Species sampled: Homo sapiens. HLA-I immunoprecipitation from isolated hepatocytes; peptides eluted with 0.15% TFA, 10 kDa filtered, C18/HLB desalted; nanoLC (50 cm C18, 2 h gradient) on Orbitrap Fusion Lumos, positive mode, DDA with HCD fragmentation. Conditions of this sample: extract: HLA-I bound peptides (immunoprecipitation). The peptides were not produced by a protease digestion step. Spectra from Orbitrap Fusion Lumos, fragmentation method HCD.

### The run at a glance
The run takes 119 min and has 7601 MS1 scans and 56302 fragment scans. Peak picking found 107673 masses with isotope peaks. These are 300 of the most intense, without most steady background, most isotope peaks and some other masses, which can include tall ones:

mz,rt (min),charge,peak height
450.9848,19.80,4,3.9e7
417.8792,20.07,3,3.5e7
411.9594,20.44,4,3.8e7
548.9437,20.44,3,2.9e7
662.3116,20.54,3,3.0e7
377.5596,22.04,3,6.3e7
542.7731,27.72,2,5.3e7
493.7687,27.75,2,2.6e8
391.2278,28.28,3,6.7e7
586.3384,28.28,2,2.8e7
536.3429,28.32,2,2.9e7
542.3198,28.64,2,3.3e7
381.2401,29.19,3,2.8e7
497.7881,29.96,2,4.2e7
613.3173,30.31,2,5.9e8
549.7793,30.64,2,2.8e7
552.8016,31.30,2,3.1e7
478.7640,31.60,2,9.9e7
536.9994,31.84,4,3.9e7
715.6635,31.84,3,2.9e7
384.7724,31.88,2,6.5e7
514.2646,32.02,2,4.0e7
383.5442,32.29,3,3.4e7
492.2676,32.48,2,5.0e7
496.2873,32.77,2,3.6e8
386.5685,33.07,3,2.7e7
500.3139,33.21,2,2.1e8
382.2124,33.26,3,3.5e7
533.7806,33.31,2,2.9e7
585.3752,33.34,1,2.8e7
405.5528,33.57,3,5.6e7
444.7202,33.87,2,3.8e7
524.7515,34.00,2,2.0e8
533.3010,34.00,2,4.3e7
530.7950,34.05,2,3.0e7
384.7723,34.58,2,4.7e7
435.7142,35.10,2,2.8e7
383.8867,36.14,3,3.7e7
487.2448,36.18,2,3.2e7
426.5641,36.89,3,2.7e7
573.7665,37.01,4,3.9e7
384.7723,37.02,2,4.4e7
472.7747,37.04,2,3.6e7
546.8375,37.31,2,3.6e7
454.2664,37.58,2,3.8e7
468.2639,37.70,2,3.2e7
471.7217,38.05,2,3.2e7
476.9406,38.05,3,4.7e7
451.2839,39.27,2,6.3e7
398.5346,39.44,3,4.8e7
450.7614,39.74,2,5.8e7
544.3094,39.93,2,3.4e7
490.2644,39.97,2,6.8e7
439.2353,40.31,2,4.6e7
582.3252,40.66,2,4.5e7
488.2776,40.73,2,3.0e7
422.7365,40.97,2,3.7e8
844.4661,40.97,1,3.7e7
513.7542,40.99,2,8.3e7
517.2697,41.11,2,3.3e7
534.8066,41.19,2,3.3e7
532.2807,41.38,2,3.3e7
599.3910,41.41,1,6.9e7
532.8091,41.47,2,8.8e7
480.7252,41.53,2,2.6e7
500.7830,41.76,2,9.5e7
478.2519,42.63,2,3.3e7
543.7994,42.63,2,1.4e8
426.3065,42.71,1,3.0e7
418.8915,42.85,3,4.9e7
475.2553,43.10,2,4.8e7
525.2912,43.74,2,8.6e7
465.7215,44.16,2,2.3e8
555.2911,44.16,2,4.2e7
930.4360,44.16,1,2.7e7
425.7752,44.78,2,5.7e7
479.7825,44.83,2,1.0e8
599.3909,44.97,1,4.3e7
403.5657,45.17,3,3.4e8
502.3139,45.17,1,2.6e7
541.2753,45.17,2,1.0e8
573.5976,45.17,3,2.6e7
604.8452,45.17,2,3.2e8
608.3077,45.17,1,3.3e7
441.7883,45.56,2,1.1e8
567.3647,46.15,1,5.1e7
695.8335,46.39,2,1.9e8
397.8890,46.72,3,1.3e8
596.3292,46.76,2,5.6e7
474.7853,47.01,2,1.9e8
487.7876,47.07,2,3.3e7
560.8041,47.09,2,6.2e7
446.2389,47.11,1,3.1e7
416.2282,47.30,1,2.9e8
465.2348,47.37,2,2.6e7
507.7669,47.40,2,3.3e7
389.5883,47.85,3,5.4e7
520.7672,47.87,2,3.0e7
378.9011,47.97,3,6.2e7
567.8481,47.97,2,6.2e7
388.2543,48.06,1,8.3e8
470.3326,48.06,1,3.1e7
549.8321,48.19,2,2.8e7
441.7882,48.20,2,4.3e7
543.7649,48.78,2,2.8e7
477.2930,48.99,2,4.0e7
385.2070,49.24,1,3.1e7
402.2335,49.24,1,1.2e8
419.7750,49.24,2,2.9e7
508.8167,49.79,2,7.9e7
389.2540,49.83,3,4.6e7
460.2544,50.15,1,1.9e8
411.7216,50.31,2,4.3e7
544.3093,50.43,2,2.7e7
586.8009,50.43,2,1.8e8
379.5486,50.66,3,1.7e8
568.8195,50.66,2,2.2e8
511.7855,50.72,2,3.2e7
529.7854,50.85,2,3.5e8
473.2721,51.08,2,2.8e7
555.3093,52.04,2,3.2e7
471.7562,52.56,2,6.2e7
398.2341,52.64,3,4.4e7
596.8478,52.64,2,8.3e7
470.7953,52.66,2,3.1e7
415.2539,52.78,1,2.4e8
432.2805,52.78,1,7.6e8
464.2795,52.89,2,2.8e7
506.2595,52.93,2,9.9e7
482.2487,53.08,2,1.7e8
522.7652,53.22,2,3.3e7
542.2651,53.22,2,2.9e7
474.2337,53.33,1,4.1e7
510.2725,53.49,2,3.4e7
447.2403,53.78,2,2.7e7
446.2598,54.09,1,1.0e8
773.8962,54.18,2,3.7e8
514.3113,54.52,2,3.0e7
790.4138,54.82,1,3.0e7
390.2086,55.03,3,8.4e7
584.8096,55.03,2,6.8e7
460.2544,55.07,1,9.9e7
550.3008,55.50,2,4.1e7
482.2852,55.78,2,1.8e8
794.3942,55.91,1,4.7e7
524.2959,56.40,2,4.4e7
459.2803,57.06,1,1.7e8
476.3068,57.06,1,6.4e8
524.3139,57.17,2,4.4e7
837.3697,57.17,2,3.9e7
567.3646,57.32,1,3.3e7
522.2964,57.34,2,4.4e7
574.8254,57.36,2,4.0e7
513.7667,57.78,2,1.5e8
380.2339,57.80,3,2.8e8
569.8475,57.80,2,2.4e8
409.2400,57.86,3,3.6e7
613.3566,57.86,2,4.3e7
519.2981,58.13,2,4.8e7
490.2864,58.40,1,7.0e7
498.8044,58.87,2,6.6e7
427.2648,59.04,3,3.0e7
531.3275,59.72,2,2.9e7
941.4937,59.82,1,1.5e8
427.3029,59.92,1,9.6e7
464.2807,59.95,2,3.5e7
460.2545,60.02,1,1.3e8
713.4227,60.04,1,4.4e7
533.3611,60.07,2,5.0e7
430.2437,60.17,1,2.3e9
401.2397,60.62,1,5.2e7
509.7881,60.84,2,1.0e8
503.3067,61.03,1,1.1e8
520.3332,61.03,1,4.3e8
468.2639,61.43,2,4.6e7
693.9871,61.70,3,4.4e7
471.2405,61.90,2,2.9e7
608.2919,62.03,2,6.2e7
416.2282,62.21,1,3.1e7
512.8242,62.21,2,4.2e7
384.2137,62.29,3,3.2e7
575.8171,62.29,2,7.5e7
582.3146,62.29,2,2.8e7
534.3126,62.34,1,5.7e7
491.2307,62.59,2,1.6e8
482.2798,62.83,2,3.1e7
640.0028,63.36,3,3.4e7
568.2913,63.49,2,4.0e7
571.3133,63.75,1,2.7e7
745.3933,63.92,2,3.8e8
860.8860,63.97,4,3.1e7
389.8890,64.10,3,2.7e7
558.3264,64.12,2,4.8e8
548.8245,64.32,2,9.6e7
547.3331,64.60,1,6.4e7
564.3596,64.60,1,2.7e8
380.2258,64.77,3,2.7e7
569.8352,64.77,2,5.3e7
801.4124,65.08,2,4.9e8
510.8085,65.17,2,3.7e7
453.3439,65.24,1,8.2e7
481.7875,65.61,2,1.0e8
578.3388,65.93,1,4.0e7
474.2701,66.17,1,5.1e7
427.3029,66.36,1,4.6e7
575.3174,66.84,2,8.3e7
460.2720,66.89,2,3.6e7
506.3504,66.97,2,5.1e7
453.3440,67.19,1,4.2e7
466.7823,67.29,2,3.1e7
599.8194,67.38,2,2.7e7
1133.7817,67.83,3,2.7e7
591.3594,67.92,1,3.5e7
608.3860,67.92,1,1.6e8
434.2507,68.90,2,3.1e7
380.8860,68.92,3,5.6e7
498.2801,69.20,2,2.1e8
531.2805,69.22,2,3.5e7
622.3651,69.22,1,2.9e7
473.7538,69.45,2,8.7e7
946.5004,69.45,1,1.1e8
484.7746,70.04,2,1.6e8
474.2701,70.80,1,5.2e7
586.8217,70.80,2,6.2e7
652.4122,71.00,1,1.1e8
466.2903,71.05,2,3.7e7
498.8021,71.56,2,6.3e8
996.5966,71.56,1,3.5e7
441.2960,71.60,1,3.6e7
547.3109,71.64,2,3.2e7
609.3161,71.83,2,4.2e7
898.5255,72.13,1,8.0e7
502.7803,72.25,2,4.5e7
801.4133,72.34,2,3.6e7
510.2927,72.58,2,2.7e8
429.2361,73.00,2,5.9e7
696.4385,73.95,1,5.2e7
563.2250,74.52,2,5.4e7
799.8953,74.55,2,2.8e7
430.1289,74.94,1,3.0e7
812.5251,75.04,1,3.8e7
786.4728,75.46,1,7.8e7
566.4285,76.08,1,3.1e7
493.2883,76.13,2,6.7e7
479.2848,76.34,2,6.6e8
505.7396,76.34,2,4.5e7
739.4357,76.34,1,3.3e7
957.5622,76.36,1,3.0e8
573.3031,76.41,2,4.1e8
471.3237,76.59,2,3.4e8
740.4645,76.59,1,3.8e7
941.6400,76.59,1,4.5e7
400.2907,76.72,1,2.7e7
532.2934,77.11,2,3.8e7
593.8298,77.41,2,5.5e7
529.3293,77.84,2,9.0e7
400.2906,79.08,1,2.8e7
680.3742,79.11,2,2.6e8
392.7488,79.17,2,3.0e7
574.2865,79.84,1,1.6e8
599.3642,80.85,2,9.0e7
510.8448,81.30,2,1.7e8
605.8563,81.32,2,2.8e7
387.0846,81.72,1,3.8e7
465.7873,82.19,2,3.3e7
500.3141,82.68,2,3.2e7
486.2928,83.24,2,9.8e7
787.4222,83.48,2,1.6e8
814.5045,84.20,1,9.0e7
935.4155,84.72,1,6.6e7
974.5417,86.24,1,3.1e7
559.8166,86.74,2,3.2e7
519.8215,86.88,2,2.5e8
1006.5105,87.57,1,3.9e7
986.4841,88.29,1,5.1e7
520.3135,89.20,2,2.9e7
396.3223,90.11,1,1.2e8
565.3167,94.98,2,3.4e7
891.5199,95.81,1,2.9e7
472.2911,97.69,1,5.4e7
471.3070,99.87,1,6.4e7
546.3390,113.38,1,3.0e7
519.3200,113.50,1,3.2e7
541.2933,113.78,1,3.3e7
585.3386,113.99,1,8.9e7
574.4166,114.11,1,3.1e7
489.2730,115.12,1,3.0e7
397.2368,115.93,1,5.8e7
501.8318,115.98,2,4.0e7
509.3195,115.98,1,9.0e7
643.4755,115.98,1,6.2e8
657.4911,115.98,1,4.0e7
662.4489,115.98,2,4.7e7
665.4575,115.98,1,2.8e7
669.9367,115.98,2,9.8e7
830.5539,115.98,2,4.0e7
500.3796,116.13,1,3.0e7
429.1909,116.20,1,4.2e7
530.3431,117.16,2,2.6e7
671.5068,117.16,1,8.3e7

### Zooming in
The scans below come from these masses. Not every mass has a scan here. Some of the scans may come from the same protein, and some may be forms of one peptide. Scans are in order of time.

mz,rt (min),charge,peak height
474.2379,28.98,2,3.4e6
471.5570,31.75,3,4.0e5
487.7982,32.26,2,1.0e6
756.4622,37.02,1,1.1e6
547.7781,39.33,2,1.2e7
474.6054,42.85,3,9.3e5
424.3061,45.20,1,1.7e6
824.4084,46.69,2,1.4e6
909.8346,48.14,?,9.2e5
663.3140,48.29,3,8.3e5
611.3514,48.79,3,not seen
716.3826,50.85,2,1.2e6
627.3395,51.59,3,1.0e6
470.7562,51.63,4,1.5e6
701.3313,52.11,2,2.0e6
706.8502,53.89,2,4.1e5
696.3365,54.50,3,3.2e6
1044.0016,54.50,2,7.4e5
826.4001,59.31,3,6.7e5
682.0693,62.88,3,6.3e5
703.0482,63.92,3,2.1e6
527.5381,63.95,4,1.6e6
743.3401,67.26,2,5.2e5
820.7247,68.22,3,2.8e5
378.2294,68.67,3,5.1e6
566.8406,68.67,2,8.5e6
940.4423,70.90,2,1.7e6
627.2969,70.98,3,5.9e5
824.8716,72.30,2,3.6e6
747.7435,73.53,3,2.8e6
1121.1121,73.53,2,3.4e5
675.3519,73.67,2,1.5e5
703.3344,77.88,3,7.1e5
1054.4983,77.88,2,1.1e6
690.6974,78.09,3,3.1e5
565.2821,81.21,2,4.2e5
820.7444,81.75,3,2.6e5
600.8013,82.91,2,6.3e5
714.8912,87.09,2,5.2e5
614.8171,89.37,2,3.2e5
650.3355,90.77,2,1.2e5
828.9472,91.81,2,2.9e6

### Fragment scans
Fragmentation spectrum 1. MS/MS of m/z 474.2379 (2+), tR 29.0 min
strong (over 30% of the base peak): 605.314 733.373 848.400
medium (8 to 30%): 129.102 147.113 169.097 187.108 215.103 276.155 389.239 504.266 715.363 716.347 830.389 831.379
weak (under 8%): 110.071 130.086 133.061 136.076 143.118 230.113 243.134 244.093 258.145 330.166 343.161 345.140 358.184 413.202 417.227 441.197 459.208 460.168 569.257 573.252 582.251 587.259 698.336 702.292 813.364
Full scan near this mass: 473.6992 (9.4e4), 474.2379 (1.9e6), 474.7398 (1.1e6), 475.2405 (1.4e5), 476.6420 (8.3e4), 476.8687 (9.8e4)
First choice: VDQTDLEK
Conf.: almost certain, 99%
Assignments:
y1: 147.113
y2: 276.155
y3: 389.239
y4: 504.266
y5: 605.314
y6: 733.373
y7: 848.400
b2: 215.103
b3: 343.161
y1-H2O: 129.102
y1-NH3: 130.086
y2-H2O: 258.145
y6-H2O: 715.363
y6-NH3: 716.347
y6-H2O++: 358.184
y7-H2O: 830.389
y7-NH3: 831.379
a2: 187.108
int QT: 230.113
int LE: 243.134
int DQ: 244.093
int TDL: 330.166
int DQT: 345.140
int TDLE: 459.208
int DQTD: 460.168

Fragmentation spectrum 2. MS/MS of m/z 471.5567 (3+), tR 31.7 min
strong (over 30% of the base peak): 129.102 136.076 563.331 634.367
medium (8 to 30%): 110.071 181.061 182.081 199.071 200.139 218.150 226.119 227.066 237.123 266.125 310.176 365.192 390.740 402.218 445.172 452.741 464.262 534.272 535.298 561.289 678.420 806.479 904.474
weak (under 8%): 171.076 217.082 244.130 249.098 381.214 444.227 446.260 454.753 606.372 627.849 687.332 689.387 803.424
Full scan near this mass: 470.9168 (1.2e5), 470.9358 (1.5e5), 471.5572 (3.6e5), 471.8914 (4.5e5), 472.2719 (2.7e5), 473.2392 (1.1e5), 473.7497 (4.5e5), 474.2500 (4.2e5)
First choice: EDTYTNKDLDKA
Conf.: almost certain, 99%
Assignments:
y2: 218.150
y4: 446.260
y5: 561.289
y6: 689.387
y7: 803.424
y7++: 402.218
y8: 904.474
y8++: 452.741
y9++: 534.272
y2-H2O: 200.139
y8-NH3++: 444.227
b2-H2O: 227.066
a2: 217.082
immonium Y: 136.076
Probable second peptide in the scan: HQVVVAKY (2+, m/z 472.27): y1 182.081, b2 266.125, y2 310.176, b3 365.192, y3 381.214, b4 464.262, b5 563.331, b6 634.367, y6 678.420, y7 806.479

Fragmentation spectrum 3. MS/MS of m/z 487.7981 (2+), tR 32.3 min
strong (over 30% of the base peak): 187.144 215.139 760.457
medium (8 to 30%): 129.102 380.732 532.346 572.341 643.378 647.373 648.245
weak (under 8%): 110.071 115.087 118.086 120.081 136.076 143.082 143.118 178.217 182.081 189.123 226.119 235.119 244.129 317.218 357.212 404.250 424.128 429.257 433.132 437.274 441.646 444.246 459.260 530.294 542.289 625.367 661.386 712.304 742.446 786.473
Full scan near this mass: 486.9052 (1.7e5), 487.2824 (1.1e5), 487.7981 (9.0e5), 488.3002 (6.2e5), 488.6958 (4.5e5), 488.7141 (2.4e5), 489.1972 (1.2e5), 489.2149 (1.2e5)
First choice: TIIDKSKAV
Conf.: almost certain, 99%
Assignments:
y1: 118.086
y2: 189.123
y3: 317.218
y4: 404.250
y5: 532.346
y6: 647.373
y7: 760.457
y7++: 380.732
y8++: 437.274
b2: 215.139
b7: 786.473
b8++: 429.257
y7-H2O: 742.446
a2: 187.144
int DK: 244.129
int IDK: 357.212
int IDKS: 444.246

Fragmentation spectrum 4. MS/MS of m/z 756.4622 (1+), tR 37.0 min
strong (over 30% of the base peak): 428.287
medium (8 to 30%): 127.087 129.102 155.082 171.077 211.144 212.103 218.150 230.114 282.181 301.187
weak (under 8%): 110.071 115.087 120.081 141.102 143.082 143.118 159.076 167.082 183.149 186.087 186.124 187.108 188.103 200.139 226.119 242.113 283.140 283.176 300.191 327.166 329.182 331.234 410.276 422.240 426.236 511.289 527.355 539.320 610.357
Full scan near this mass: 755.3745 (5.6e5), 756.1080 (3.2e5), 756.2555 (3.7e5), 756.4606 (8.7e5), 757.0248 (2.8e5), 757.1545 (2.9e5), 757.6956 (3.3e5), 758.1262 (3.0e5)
First choice: ASAVPLAK
Conf.: almost certain, 99%
Assignments:
y2: 218.150
y3: 331.234
y4: 428.287
y5: 527.355
b2: 159.076
b3: 230.114
b4: 329.182
b5: 426.236
b6: 539.320
b7: 610.357
y1-H2O: 129.102
y2-H2O: 200.139
y4-H2O: 410.276
a4: 301.187
int PL-CO: 183.149
int PL: 211.144
int PLA: 282.181

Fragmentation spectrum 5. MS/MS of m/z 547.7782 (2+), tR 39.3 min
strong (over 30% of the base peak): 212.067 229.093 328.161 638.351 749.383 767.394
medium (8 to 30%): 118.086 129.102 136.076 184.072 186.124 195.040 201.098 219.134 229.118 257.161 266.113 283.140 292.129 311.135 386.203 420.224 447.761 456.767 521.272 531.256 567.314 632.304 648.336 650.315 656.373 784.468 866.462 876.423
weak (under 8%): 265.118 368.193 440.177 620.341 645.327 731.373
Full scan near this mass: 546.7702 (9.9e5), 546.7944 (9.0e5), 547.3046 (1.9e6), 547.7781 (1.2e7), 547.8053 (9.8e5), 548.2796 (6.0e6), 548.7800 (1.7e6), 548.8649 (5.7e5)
First choice: NNVEAGKYTV
Conf.: almost certain, 99%
Assignments:
y1: 118.086
y2: 219.134
y5: 567.314
y6: 638.351
y7: 767.394
y8: 866.462
b2: 229.093
b3: 328.161
b8: 876.423
y6-H2O: 620.341
y7-H2O: 749.383
b2-NH3: 212.067
b3-NH3: 311.135
b4-NH3: 440.177
a2: 201.098
int GK: 186.124
int VE: 229.118
int AGK: 257.161
int YT: 265.118
int EAGK: 386.203
int AGKY: 420.224
immonium Y: 136.076

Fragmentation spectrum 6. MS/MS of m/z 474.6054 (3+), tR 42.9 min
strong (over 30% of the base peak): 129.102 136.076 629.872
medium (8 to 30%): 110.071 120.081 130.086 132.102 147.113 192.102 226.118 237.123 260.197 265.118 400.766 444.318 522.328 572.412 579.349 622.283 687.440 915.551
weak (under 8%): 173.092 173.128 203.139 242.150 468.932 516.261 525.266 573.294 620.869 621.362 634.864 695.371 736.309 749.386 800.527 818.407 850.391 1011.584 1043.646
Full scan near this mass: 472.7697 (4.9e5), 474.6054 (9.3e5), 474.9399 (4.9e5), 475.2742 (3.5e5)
First choice: YTNKDLDKALLK
Conf.: almost certain, 99%
Assignments:
y1: 147.113
y2: 260.197
y4: 444.318
y5: 572.412
y6: 687.440
y7: 800.527
y7++: 400.766
y8: 915.551
y9: 1043.646
y9++: 522.328
y10++: 579.349
y11++: 629.872
b2: 265.118
b5: 622.283
b7: 850.391
b9++: 525.266
y1-H2O: 129.102
y1-NH3: 130.086
y11-H2O++: 620.869
y11-NH3++: 621.362
b9-H2O++: 516.261
b10-NH3++: 573.294
a2: 237.123
prec-NH3+++: 468.932
immonium Y: 136.076

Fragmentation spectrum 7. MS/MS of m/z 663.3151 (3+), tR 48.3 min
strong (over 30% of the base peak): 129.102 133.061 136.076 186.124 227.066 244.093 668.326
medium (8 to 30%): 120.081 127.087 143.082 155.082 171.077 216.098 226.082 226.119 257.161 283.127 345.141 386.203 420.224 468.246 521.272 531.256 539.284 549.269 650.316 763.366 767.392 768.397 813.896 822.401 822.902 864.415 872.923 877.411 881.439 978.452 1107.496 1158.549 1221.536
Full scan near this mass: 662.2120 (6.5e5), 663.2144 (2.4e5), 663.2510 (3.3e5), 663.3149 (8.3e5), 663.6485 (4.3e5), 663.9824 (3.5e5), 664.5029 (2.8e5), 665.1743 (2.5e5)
First choice: DQTDLEKYNNVEAGKYT
Conf.: almost certain, 99%
Assignments:
y2: 283.127
y4: 468.246
y5: 539.284
y6: 668.326
y7: 767.392
y8: 881.439
y10: 1158.549
y14++: 822.401
y15++: 872.923
b2: 244.093
b3: 345.141
b9: 1107.496
b10: 1221.536
y5-H2O: 521.272
y6-H2O: 650.316
y8-NH3: 864.415
y9-NH3: 978.452
y14-NH3++: 813.896
b2-H2O: 226.082
b2-NH3: 227.066
a2: 216.098
int GK: 186.124
int AGK: 257.161
int EAGK: 386.203
int AGKY: 420.224
immonium Y: 136.076
y14++ 13C: 822.902

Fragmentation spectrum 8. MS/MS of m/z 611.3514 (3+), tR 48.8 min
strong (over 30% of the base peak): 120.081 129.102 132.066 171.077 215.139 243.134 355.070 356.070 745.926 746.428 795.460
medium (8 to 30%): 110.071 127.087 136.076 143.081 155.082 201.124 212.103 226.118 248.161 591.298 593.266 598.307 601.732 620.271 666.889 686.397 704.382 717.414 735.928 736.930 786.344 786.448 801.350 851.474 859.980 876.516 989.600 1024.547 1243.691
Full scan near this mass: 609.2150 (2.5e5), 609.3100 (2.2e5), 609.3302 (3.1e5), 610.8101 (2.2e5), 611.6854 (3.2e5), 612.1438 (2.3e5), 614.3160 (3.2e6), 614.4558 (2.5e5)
First choice: LEVGTETIIDKSKAVKT
Conf.: almost certain, 99%
Assignments:
y2: 248.161
y8: 876.516
y9: 989.600
y12++: 666.889
y13++: 717.414
y14++: 745.926
y15++: 795.460
y16++: 859.980
b2: 243.134
y4-NH3++: 201.124
y15-H2O++: 786.448
y16-NH3++: 851.474
a2: 215.139
y14++ 13C: 746.428

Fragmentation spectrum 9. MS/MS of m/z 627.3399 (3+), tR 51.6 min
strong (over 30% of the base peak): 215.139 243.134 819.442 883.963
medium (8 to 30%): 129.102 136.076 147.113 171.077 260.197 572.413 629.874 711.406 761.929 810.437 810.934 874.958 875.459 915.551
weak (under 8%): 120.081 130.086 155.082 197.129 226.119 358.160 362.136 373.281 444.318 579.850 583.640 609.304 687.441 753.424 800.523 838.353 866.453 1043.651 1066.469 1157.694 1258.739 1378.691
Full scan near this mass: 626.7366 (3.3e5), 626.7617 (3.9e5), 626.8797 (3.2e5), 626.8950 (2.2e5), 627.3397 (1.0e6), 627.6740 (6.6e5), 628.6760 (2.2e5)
Relative to scan 6, the neutral mass is about 458.20 Da heavier. Shared peaks include scan 6's y2, y4, y5, y6, y7, y8, y9 and y11++.
First choice: LEDTYTNKDLDKALLK
Conf.: almost certain, 99%
Assignments:
y1: 147.113
y2: 260.197
y3: 373.281
y4: 444.318
y5: 572.413
y6: 687.441
y7: 800.523
y8: 915.551
y9: 1043.651
y10: 1157.694
y11: 1258.739
y11++: 629.874
y12++: 711.406
y13++: 761.929
y14++: 819.442
y15++: 883.963
b2: 243.134
b3: 358.160
y1-H2O: 129.102
y1-NH3: 130.086
y14-H2O++: 810.437
y14-NH3++: 810.934
y15-H2O++: 874.958
a2: 215.139
immonium Y: 136.076
y15-H2O++ 13C: 875.459

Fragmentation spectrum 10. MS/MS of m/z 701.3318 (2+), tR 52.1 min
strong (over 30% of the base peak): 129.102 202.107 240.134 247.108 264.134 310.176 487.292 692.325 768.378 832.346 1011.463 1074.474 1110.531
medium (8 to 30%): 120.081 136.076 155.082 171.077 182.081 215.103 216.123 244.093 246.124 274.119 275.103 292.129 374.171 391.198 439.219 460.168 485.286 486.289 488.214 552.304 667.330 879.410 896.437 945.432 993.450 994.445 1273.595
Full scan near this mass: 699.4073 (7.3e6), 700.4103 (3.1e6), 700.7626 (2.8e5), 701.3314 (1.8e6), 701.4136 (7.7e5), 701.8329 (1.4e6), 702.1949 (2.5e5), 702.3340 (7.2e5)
First choice: QYVDQTDLEKY
Conf.: almost certain, 99%
Assignments:
y1: 182.081
y2: 310.176
y3: 439.219
y4: 552.304
y5: 667.330
y6: 768.378
y7: 896.437
y8: 1011.463
y9: 1110.531
y10: 1273.595
b2: 292.129
b3: 391.198
y7-NH3: 879.410
y8-H2O: 993.450
y8-NH3: 994.445
b2-H2O: 274.119
b2-NH3: 275.103
b3-NH3: 374.171
b4-H2O: 488.214
b7-H2O: 832.346
b8-H2O: 945.432
b9-H2O: 1074.474
a2: 264.134
prec-H2O++: 692.325
int VD: 215.103
int DQ: 244.093
int DQTD: 460.168
immonium Y: 136.076

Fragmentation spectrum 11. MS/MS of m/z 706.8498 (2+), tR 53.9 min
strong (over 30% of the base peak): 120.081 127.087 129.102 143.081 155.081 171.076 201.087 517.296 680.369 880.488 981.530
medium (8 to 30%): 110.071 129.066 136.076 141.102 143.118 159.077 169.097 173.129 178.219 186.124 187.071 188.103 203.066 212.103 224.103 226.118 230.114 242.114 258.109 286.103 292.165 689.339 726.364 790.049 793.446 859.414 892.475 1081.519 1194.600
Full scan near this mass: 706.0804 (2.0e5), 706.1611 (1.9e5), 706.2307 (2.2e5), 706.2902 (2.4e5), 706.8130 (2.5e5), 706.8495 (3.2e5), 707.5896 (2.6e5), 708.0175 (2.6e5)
First choice: SDTQTSLYKGLEA
Conf.: almost certain, 99%
Assignments:
y5: 517.296
y6: 680.369
y7: 793.446
y8: 880.488
y9: 981.530
b2: 203.066
b10: 1081.519
b11: 1194.600
y2-H2O: 201.087
b3-H2O: 286.103
immonium Y: 136.076

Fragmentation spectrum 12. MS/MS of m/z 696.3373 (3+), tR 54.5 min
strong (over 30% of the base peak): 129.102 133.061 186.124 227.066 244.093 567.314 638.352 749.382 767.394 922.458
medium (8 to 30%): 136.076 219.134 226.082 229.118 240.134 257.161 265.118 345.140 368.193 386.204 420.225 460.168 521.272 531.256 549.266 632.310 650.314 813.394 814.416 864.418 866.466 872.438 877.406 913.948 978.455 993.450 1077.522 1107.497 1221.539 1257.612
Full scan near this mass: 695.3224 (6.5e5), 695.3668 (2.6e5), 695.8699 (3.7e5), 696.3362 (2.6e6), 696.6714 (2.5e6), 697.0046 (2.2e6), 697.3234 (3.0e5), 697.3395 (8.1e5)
Compared with scan 7, this peptide measures about 99.07 Da heavier. Shared peaks include scan 7's b2, b3, b9 and b10. Moved by the same mass: scan 7's y4 to 567.314 (y5 here), y5 to 638.352 (y6 here), y6 to 767.394 (y7 here), y7 to 866.466 (y8 here), y10 to 1257.612 (y11 here).
First choice: DQTDLEKYNNVEAGKYTV
Conf.: almost certain, 99%
Assignments:
y2: 219.134
y5: 567.314
y6: 638.352
y7: 767.394
y8: 866.466
y11: 1257.612
y14++: 814.416
y16++: 922.458
b2: 244.093
b3: 345.140
b4: 460.168
b8: 993.450
b9: 1107.497
b10: 1221.539
y7-H2O: 749.382
y10-NH3: 1077.522
y16-NH3++: 913.948
b2-H2O: 226.082
b2-NH3: 227.066
int GK: 186.124
int DL: 229.118
int AGK: 257.161
int YT: 265.118
int EAGK: 386.204
int AGKY: 420.225
immonium Y: 136.076

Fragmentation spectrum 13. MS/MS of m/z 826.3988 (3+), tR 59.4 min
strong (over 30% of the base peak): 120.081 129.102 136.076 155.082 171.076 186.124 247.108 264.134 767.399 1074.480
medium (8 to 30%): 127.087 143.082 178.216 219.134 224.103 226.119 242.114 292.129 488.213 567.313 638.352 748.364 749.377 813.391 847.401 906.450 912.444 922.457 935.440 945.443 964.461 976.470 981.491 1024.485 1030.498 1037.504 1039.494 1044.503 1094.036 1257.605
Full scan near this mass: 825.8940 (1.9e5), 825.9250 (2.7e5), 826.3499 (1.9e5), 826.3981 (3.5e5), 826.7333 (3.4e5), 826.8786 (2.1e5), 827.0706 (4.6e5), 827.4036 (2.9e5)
Against scan 12, the neutral mass is about 390.18 Da heavier. Shared peaks include scan 12's y2, y5, y6, y7, y11 and y16++.
First choice: QYVDQTDLEKYNNVEAGKYTV
Conf.: highly likely, 90%
Assignments:
y2: 219.134
y5: 567.313
y6: 638.352
y7: 767.399
y11: 1257.605
y16++: 922.457
b2: 292.129
y7-H2O: 749.377
b4-H2O: 488.213
b8-H2O: 945.443
b9-H2O: 1074.480
b18-H2O++: 1039.494
a2: 264.134
immonium Y: 136.076

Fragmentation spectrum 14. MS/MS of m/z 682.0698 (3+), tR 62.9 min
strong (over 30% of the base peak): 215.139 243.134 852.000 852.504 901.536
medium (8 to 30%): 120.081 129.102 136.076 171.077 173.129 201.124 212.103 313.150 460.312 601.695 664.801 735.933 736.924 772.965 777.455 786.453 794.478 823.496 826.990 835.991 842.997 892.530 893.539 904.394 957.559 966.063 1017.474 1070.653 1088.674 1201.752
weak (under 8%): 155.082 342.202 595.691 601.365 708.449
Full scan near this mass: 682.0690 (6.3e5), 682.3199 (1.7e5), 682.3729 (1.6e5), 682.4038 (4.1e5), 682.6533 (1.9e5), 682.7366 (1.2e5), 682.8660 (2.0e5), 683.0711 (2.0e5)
Relative to scan 8, this peptide measures about 212.16 Da heavier. The peaks in common include scan 8's b2. Moved by the same mass, divided by the ion's charge: scan 8's y2 to 460.312 (y4 here), y8 to 1088.674 (y10 here), y9 to 1201.752 (y11 here), y12++ to 772.965 (y14++ here), y13++ to 823.496 (y15++ here).
First choice: LEVGTETIIDKSKAVKTVL
Conf.: almost certain, 99%
Assignments:
y4: 460.312
y10: 1088.674
y11: 1201.752
y13++: 708.449
y14++: 772.965
y15++: 823.496
y16++: 852.000
y17++: 901.536
y18++: 966.063
b2: 243.134
b3: 342.202
y10-H2O: 1070.653
y16-H2O++: 842.997
y17-H2O++: 892.530
a2: 215.139
int TV-CO: 173.129
int TV: 201.124
y16++ 13C: 852.504

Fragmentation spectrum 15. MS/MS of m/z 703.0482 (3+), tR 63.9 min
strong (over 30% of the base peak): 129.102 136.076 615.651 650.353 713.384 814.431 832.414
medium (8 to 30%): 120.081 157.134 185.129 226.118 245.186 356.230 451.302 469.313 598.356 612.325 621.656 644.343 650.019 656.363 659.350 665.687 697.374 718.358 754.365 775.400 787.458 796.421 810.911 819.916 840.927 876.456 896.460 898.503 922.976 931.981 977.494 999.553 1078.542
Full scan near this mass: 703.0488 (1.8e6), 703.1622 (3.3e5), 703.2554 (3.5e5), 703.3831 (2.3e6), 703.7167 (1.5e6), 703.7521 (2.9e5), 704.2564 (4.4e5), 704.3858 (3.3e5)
First choice: GGLKLEDTYTNKDLDKALL
Conf.: almost certain, 99%
Assignments:
y2: 245.186
y7: 787.458
y14++: 819.916
y15++: 876.456
b4: 356.230
b5: 469.313
b6: 598.356
b7: 713.384
b8: 814.431
b9: 977.494
b10: 1078.542
b13++: 718.358
b15++: 832.414
b16++: 896.460
b17++: 931.981
y14-H2O++: 810.911
b5-H2O: 451.302
b8-H2O: 796.421
b17-H2O++: 922.976
prec-NH3+++: 697.374
int AL-CO: 157.134
int AL: 185.129
immonium Y: 136.076

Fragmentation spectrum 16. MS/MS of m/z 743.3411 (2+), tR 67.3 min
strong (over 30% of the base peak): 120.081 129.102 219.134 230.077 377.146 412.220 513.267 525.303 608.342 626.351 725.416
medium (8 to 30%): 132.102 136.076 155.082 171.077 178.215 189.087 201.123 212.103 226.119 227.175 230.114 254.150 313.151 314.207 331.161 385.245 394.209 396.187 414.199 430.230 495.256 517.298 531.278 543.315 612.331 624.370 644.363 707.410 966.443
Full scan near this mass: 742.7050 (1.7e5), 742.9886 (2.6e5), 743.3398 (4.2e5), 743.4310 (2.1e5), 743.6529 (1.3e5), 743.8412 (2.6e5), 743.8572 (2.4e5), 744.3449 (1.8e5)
First choice: NDFLSASSDTQTSL
Conf.: highly likely, 90%
Assignments:
y1: 132.102
y2: 219.134
b2: 230.077
b3: 377.146
y2-H2O: 201.123
y4-H2O: 430.230
y5-H2O: 531.278
int TQT-H2O: 313.151
int TQT: 331.161
immonium F: 120.081

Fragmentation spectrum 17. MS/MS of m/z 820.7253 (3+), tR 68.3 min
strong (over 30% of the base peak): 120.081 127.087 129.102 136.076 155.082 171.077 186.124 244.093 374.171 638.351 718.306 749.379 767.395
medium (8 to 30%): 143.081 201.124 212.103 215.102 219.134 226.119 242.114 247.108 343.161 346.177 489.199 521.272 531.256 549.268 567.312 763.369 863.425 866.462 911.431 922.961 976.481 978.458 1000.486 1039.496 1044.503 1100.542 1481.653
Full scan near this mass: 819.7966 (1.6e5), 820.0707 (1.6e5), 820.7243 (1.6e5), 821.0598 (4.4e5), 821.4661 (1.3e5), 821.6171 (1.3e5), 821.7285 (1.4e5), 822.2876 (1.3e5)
Compared with scan 13, this peptide measures about 17.02 Da lighter. Recurring here: that scan's y2, y5, y6 and y7.
First choice: [Gln->pyro-Glu]-QYVDQTDLEKYNNVEAGKYTV
Conf.: highly likely, 90%
Assignments:
y2: 219.134
y5: 567.312
y6: 638.351
y7: 767.395
y8: 866.462
b3: 374.171
b4: 489.199
b6: 718.306
y2-H2O: 201.124
y7-H2O: 749.379
y15-NH3++: 863.425
a2: 247.108
a3: 346.177
int VDQ: 343.161
immonium Y: 136.076

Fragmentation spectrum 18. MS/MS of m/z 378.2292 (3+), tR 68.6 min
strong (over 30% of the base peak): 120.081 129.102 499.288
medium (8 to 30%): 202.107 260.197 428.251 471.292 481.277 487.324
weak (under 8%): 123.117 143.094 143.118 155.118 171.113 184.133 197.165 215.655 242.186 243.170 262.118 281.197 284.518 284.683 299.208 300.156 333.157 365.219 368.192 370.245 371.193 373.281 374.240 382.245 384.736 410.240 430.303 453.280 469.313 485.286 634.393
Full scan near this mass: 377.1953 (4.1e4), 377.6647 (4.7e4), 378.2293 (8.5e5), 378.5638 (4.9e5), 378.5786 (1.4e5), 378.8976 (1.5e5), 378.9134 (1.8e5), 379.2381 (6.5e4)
First choice: KGLEAFGGLKL
Conf.: almost certain, 99%
Assignments:
y2: 260.197
y3: 373.281
y4: 430.303
y4++: 215.655
y5: 487.324
y6: 634.393
b3: 299.208
b4: 428.251
b5: 499.288
y2-H2O: 242.186
y2-NH3: 243.170
b3-H2O: 281.197
b4-H2O: 410.240
b5-H2O: 481.277
a5: 471.292
int GL-CO: 143.118
int GL: 171.113
int FGG: 262.118
int GLE: 300.156
int AFGG: 333.157
int GLEA: 371.193
immonium F: 120.081

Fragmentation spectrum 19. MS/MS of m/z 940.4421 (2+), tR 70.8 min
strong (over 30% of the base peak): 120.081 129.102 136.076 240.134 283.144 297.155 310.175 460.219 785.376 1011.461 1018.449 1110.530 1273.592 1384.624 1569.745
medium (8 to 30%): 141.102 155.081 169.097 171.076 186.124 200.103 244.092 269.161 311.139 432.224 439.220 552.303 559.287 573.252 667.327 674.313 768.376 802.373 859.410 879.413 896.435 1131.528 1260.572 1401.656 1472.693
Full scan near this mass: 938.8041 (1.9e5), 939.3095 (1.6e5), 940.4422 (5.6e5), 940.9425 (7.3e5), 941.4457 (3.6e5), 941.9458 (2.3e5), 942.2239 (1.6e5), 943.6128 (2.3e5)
Against scan 10, the neutral mass is about 478.22 Da heavier. Shared peaks include that scan's y3, y4, y5, y6, y7, y8, y9 and y10.
First choice: YFPAQYVDQTDLEKY
Conf.: almost certain, 99%
Assignments:
y2: 310.175
y3: 439.220
y4: 552.303
y5: 667.327
y6: 768.376
y7: 896.435
y8: 1011.461
y9: 1110.530
y10: 1273.592
y11: 1401.656
y12: 1472.693
y13: 1569.745
y13++: 785.376
b2: 311.139
y7-NH3: 879.413
y11-NH3: 1384.624
a2: 283.144
int PA-CO: 141.102
int PA: 169.097
int AQ: 200.103
int DQ: 244.092
int PAQ: 297.155
int PAQY: 460.219
int PAQYV: 559.287
int PAQYVD: 674.313
immonium F: 120.081
immonium Y: 136.076

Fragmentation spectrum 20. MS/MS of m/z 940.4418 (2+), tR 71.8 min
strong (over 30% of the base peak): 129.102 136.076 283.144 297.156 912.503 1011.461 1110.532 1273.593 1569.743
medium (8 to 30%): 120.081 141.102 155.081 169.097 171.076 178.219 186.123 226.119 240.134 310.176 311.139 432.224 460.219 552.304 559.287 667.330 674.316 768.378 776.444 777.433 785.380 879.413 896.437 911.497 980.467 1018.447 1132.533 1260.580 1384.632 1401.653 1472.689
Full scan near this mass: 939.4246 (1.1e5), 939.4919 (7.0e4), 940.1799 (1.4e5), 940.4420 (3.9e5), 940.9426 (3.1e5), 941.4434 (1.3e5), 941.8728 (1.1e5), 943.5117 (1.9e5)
Same precursor as scan 19. The peaks in common include that scan's y7, y8, y9, y10, y11, y12, y13 and y13++.
First choice: YFPAQYVDQTDLEKY
Conf.: almost certain, 99%
Assignments:
y2: 310.176
y4: 552.304
y5: 667.330
y6: 768.378
y7: 896.437
y8: 1011.461
y9: 1110.532
y10: 1273.593
y11: 1401.653
y12: 1472.689
y13: 1569.743
y13++: 785.380
b2: 311.139
y7-NH3: 879.413
y11-NH3: 1384.632
a2: 283.144
int PA-CO: 141.102
int PA: 169.097
int PAQ: 297.156
int PAQY: 460.219
int PAQYV: 559.287
int PAQYVD: 674.316
immonium F: 120.081
immonium Y: 136.076

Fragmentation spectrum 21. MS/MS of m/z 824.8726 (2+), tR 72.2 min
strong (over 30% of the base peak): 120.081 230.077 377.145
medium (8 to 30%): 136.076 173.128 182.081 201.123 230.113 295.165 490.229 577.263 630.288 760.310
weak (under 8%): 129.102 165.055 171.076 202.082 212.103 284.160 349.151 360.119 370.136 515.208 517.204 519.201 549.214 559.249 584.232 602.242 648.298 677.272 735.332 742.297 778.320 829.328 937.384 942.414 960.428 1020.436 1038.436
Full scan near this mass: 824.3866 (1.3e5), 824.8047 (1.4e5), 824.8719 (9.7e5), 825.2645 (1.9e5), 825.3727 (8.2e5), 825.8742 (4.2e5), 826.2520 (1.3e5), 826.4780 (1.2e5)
Relative to scan 16, this peptide measures about 163.06 Da heavier. Recurring here: that scan's b2 and b3. Shifted by that mass: scan 16's y1 to 295.165 (y2 here).
First choice: NDFLSASSDTQTSLY
Conf.: almost certain, 99%
Assignments:
y1: 182.081
y2: 295.165
b2: 230.077
b3: 377.145
b4: 490.229
b5: 577.263
b6: 648.298
b7: 735.332
b9: 937.384
b10: 1038.436
b3-NH3: 360.119
b5-H2O: 559.249
b6-H2O: 630.288
b10-H2O: 1020.436
a2: 202.082
a3: 349.151
int LS-CO: 173.128
int LS: 201.123
int TQ-H2O: 212.103
int TQ: 230.113
immonium F: 120.081
immonium Y: 136.076

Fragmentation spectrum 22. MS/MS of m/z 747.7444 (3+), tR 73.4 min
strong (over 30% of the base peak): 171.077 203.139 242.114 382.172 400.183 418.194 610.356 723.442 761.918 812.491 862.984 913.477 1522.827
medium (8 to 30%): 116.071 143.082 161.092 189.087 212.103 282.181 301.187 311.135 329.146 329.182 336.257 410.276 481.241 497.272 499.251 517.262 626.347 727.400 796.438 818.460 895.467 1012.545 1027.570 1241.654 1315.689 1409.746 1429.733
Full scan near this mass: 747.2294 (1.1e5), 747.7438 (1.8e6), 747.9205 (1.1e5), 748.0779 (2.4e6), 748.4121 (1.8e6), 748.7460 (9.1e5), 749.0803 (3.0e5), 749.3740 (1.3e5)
First choice: STASAVPLAKTDTWPKDVGILA
Conf.: highly likely, 90%
Assignments:
y2: 203.139
y8: 812.491
y12: 1315.689
y16++: 862.984
b2: 189.087
b5: 418.194
b6: 517.262
b8: 727.400
b11: 1027.570
b14: 1429.733
b2-H2O: 171.077
b3-H2O: 242.114
b4-H2O: 329.146
b5-H2O: 400.183
b6-H2O: 499.251
a2: 161.092
int PLA: 282.181
int AKT: 301.187
int ASAV: 329.182
int PLAK: 410.276
int PKDVG: 497.272
int PKDVGI: 610.356
int PLAKTD: 626.347

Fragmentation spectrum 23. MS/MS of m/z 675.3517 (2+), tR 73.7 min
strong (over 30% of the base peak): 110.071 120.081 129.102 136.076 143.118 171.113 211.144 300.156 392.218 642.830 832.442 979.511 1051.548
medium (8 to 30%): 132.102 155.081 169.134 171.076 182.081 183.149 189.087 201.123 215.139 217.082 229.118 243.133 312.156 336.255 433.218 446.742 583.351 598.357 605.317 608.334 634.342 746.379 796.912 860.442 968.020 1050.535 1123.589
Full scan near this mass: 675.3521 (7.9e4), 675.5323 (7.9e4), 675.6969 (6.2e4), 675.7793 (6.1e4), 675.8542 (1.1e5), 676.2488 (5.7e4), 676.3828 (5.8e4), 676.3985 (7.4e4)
First choice: GLEAFGGLKLEDT
Conf.: highly likely, 90%
Assignments:
y5: 605.317
y8: 832.442
y9: 979.511
b2: 171.113
b3: 300.156
y2-H2O: 217.082
a2: 143.118
immonium F: 120.081

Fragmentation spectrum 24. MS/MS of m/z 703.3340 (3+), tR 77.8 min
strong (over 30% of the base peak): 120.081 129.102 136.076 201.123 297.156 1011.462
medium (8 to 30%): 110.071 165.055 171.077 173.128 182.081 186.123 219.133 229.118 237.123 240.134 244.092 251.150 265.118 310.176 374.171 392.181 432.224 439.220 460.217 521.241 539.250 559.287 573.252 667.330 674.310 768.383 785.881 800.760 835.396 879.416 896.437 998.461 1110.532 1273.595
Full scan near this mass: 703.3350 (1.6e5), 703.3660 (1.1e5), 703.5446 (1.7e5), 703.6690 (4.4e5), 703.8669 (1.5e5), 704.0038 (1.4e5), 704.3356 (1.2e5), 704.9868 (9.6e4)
Against scan 19, the neutral mass is about 228.11 Da heavier. Recurring here: scan 19's y2, y3, y5, y6, y7, y8, y9 and y10. Moved by the same mass: scan 19's b2 to 539.250 (b4 here).
First choice: EVYFPAQYVDQTDLEKY
Conf.: almost certain, 99%
Assignments:
y1: 182.081
y2: 310.176
y3: 439.220
y5: 667.330
y6: 768.383
y7: 896.437
y8: 1011.462
y9: 1110.532
y10: 1273.595
b2: 229.118
b3: 392.181
b4: 539.250
b7: 835.396
b8: 998.461
y7-NH3: 879.416
b3-H2O: 374.171
b4-H2O: 521.241
a2: 201.123
int DQ: 244.092
int PAQ: 297.156
int PAQY: 460.217
int PAQYV: 559.287
int PAQYVD: 674.310
immonium F: 120.081
immonium Y: 136.076

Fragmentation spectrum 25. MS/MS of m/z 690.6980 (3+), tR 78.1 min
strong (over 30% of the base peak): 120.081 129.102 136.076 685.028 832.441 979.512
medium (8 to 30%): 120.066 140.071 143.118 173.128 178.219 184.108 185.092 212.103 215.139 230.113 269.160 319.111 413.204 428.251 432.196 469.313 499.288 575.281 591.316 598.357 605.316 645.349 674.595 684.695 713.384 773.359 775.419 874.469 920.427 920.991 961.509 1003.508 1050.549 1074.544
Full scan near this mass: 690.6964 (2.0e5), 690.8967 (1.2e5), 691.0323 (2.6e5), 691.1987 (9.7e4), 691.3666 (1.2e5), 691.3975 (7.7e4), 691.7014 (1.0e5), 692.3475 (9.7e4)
Against scan 23, the neutral mass is about 720.38 Da heavier. The peaks in common include scan 23's y5, y8 and y9.
First choice: QTSLYKGLEAFGGLKLEDT
Conf.: highly likely, 90%
Assignments:
y1: 120.066
y5: 605.316
y7: 775.419
y8: 832.441
y9: 979.512
y10: 1050.549
y17++: 920.991
b2: 230.113
y9-H2O: 961.509
b2-H2O: 212.103
b4-NH3: 413.204
b5-H2O: 575.281
b8-NH3: 874.469
b9-NH3: 1003.508
b10-NH3: 1074.544
prec-H2O+++: 684.695
prec-NH3+++: 685.028
int KGLE: 428.251
immonium F: 120.081
immonium Y: 136.076

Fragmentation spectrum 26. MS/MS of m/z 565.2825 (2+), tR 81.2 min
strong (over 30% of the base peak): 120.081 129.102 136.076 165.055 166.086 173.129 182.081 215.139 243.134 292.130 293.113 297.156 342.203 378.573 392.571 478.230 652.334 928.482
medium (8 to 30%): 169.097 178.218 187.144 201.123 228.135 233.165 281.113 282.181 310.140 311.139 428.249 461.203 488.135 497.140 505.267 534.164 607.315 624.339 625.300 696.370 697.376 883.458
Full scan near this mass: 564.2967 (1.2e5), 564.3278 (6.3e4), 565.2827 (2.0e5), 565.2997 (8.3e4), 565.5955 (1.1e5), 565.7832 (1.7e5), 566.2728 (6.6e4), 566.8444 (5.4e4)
First choice: LEVYFPAQY
Conf.: almost certain, 99%
Assignments:
y1: 182.081
y2: 310.140
y4: 478.230
y5: 625.300
b2: 243.134
b3: 342.203
b4: 505.267
b5: 652.334
y2-H2O: 292.130
y2-NH3: 293.113
y4-NH3: 461.203
a2: 215.139
a5: 624.339
int PA: 169.097
int PAQ: 297.156
int YF: 311.139
immonium F: 120.081
immonium Y: 136.076

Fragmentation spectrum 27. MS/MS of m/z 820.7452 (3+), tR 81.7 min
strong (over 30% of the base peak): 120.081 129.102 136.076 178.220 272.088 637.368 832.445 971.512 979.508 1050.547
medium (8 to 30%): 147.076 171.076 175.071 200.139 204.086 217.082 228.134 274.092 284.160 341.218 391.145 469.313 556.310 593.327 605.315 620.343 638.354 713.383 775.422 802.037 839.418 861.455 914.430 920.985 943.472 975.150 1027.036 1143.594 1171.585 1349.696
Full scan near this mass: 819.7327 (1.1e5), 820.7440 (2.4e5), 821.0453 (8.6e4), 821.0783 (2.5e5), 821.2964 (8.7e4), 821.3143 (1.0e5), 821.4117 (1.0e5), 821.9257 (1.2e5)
Against scan 25, this peptide measures about 390.14 Da heavier. The peaks in common include scan 25's y5, y7, y8, y9, y10 and y17++.
First choice: SSDTQTSLYKGLEAFGGLKLEDT
Conf.: highly likely, 90%
Assignments:
y5: 605.315
y7: 775.422
y8: 832.445
y9: 979.508
y10: 1050.547
y13: 1349.696
y17++: 920.985
y18++: 971.512
b2: 175.071
b4: 391.145
y2-H2O: 217.082
y19-NH3++: 1027.036
b3-H2O: 272.088
a2: 147.076
int GGL: 228.134
immonium F: 120.081
immonium Y: 136.076

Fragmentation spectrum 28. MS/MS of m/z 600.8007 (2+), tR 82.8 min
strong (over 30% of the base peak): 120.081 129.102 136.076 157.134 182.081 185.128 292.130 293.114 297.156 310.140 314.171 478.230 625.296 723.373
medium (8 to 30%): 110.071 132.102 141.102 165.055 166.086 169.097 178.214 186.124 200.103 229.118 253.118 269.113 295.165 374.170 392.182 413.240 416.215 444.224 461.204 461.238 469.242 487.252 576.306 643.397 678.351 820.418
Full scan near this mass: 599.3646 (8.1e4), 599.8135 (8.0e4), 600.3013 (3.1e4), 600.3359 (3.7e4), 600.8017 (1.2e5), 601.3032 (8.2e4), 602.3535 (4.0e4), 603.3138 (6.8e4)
Against scan 26, this peptide measures about 71.04 Da heavier. The peaks in common include scan 26's y1, y2, y4 and y5. Shifted by that mass: scan 26's b2 to 314.171 (b3 here), b3 to 413.240 (b4 here), b4 to 576.306 (b5 here), b5 to 723.373 (b6 here).
First choice: ALEVYFPAQY
Conf.: almost certain, 99%
Assignments:
y1: 182.081
y2: 310.140
y4: 478.230
y5: 625.296
b2: 185.128
b3: 314.171
b4: 413.240
b5: 576.306
b6: 723.373
b7: 820.418
y2-H2O: 292.130
y2-NH3: 293.114
y4-NH3: 461.204
a2: 157.134
int PA-CO: 141.102
int PA: 169.097
int AQ: 200.103
int EV: 229.118
int PAQ: 297.156
int EVY-H2O: 374.170
int EVY: 392.182
int FPAQ: 444.224
immonium F: 120.081
immonium Y: 136.076

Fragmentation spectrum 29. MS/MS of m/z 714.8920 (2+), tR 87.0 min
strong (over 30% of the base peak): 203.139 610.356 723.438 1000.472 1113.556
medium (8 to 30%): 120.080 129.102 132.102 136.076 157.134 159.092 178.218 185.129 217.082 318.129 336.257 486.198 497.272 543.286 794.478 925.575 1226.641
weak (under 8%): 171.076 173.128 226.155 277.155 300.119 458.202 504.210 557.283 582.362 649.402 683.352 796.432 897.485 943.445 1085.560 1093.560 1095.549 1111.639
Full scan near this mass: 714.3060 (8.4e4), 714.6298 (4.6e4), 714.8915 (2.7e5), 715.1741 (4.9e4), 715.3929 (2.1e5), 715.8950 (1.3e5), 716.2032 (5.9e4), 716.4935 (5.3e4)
First choice: TDTWPKDVGILAL
Conf.: almost certain, 99%
Assignments:
y1: 132.102
y2: 203.139
y9: 925.575
y10: 1111.639
b2: 217.082
b3: 318.129
b4: 504.210
b8: 943.445
b9: 1000.472
b10: 1113.556
b10++: 557.283
b11: 1226.641
y2-H2O: 185.129
b3-H2O: 300.119
b4-H2O: 486.198
b10-H2O: 1095.549
a10: 1085.560
int PK: 226.155
int PKDVG: 497.272
int PKDVGI: 610.356
immonium W: 159.092

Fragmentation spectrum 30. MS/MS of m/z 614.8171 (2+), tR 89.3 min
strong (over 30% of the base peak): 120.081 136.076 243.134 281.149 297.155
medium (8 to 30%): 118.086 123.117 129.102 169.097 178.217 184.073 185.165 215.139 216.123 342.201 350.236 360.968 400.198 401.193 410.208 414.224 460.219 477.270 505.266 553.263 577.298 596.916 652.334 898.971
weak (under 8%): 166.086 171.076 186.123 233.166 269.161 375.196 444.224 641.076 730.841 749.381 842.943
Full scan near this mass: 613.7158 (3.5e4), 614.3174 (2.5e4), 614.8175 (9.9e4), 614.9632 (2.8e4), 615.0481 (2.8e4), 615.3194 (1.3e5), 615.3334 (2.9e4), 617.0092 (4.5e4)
Against scan 26, the neutral mass is about 99.07 Da heavier. Recurring here: that scan's b2, b3, b4 and b5. Moved by the same mass: that scan's y1 to 281.149 (y2 here), y4 to 577.298 (y5 here).
First choice: LEVYFPAQYV
Conf.: almost certain, 99%
Assignments:
y1: 118.086
y2: 281.149
y5: 577.298
b2: 243.134
b3: 342.201
b4: 505.266
b5: 652.334
b6: 749.381
a2: 215.139
a4: 477.270
int PA: 169.097
int PAQ: 297.155
int VYF: 410.208
int FPAQ: 444.224
int PAQY: 460.219
immonium F: 120.081
immonium Y: 136.076

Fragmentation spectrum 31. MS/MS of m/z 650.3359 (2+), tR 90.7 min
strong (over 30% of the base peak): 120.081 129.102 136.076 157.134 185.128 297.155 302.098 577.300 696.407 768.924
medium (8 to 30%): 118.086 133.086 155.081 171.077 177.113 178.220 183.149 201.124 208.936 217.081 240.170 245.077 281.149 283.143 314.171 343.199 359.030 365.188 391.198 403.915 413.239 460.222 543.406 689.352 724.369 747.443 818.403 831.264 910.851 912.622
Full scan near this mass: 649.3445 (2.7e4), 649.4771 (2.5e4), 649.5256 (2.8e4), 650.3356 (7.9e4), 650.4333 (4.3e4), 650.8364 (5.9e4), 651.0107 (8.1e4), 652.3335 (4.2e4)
Against scan 30, the neutral mass is about 71.04 Da heavier. The peaks in common include scan 30's y1, y2 and y5. Moved by the same mass: that scan's b2 to 314.171 (b3 here), b3 to 413.239 (b4 here).
First choice: ALEVYFPAQYV
Conf.: almost certain, 99%
Assignments:
y1: 118.086
y2: 281.149
y5: 577.300
y6: 724.369
b2: 185.128
b3: 314.171
b4: 413.239
y3-H2O: 391.198
a2: 157.134
int PAQ: 297.155
int PAQY: 460.222
immonium F: 120.081
immonium Y: 136.076

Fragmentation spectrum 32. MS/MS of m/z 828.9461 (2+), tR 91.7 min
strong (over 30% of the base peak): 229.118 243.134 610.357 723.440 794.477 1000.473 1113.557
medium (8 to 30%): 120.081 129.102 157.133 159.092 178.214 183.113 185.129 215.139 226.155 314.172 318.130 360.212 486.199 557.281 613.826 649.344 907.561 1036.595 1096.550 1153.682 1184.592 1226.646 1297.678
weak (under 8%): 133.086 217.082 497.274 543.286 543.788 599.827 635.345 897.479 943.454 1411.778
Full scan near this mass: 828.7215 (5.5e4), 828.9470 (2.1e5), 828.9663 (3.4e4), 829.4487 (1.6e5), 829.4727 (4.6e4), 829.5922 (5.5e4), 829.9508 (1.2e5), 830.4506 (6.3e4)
Relative to scan 29, the neutral mass is about 228.11 Da heavier. The peaks in common include scan 29's b2, b3, b8, b9, b10, b10++ and b11. Moved by the same mass: scan 29's y1 to 360.212 (y3 here), y9 to 1153.682 (y11 here).
First choice: TDTWPKDVGILALEV
Conf.: almost certain, 99%
Assignments:
y3: 360.212
y11: 1153.682
b2: 217.082
b3: 318.130
b8: 943.454
b9: 1000.473
b10: 1113.557
b10++: 557.281
b11: 1226.646
b11++: 613.826
b12: 1297.678
b12++: 649.344
y2-H2O: 229.118
b4-H2O: 486.199
int LA-CO: 157.133
int LA: 185.129
int LE-CO: 215.139
int PK: 226.155
int LE: 243.134
int ALE: 314.172
int PKDVG: 497.274
int PKDVGI: 610.357
immonium W: 159.092

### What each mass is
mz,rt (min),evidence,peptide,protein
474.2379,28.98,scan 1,VDQTDLEK,HMGCS2
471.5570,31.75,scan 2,EDTYTNKDLDKA,HMGCS2
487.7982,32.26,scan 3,TIIDKSKAV,HMGCS2
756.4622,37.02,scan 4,ASAVPLAK,HMGCS2
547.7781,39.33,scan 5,NNVEAGKYTV,HMGCS2
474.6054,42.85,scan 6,YTNKDLDKALLK,HMGCS2
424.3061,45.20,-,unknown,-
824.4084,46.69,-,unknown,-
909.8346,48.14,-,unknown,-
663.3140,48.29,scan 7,DQTDLEKYNNVEAGKYT,HMGCS2
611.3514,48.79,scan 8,LEVGTETIIDKSKAVKT,HMGCS2
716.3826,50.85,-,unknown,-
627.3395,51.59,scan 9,LEDTYTNKDLDKALLK,HMGCS2
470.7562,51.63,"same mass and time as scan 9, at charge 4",LEDTYTNKDLDKALLK,HMGCS2
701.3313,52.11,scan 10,QYVDQTDLEKY,HMGCS2
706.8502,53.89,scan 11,SDTQTSLYKGLEA,HMGCS2
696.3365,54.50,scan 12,DQTDLEKYNNVEAGKYTV,HMGCS2
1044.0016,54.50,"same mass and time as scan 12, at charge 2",DQTDLEKYNNVEAGKYTV,HMGCS2
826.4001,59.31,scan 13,QYVDQTDLEKYNNVEAGKYTV,HMGCS2
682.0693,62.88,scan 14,LEVGTETIIDKSKAVKTVL,HMGCS2
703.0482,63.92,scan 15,GGLKLEDTYTNKDLDKALL,HMGCS2
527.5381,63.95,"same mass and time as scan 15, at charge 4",GGLKLEDTYTNKDLDKALL,HMGCS2
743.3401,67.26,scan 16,NDFLSASSDTQTSL,HMGCS2
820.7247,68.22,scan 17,[Gln->pyro-Glu]-QYVDQTDLEKYNNVEAGKYTV,HMGCS2
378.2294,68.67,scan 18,KGLEAFGGLKL,HMGCS2
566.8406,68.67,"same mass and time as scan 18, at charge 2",KGLEAFGGLKL,HMGCS2
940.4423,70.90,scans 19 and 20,YFPAQYVDQTDLEKY,HMGCS2
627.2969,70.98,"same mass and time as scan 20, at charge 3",YFPAQYVDQTDLEKY,HMGCS2
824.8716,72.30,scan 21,NDFLSASSDTQTSLY,HMGCS2
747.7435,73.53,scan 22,STASAVPLAKTDTWPKDVGILA,HMGCS2
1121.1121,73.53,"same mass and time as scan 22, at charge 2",STASAVPLAKTDTWPKDVGILA,HMGCS2
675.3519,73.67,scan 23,GLEAFGGLKLEDT,HMGCS2
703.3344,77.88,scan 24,EVYFPAQYVDQTDLEKY,HMGCS2
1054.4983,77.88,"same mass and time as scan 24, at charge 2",EVYFPAQYVDQTDLEKY,HMGCS2
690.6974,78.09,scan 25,QTSLYKGLEAFGGLKLEDT,HMGCS2
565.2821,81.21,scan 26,LEVYFPAQY,HMGCS2
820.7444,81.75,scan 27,SSDTQTSLYKGLEAFGGLKLEDT,HMGCS2
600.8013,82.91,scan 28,ALEVYFPAQY,HMGCS2
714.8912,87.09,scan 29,TDTWPKDVGILAL,HMGCS2
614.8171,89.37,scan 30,LEVYFPAQYV,HMGCS2
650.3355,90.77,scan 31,ALEVYFPAQYV,HMGCS2
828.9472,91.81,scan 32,TDTWPKDVGILALEV,HMGCS2

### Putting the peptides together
- Scans 1, 2, 3, 4, 5, 6, 7, 8, 9, 10, 11, 12, 13, 14, 15, 16, 17, 18, 19, 20, 21, 22, 23, 24, 25, 26, 27, 28, 29, 30, 31 and 32: 30 peptides of Hydroxymethylglutaryl-CoA synthase, mitochondrial (HMGCS2, P54868). These scans cover residues 37-86, 127-145 and 318-358 of its 508 residues.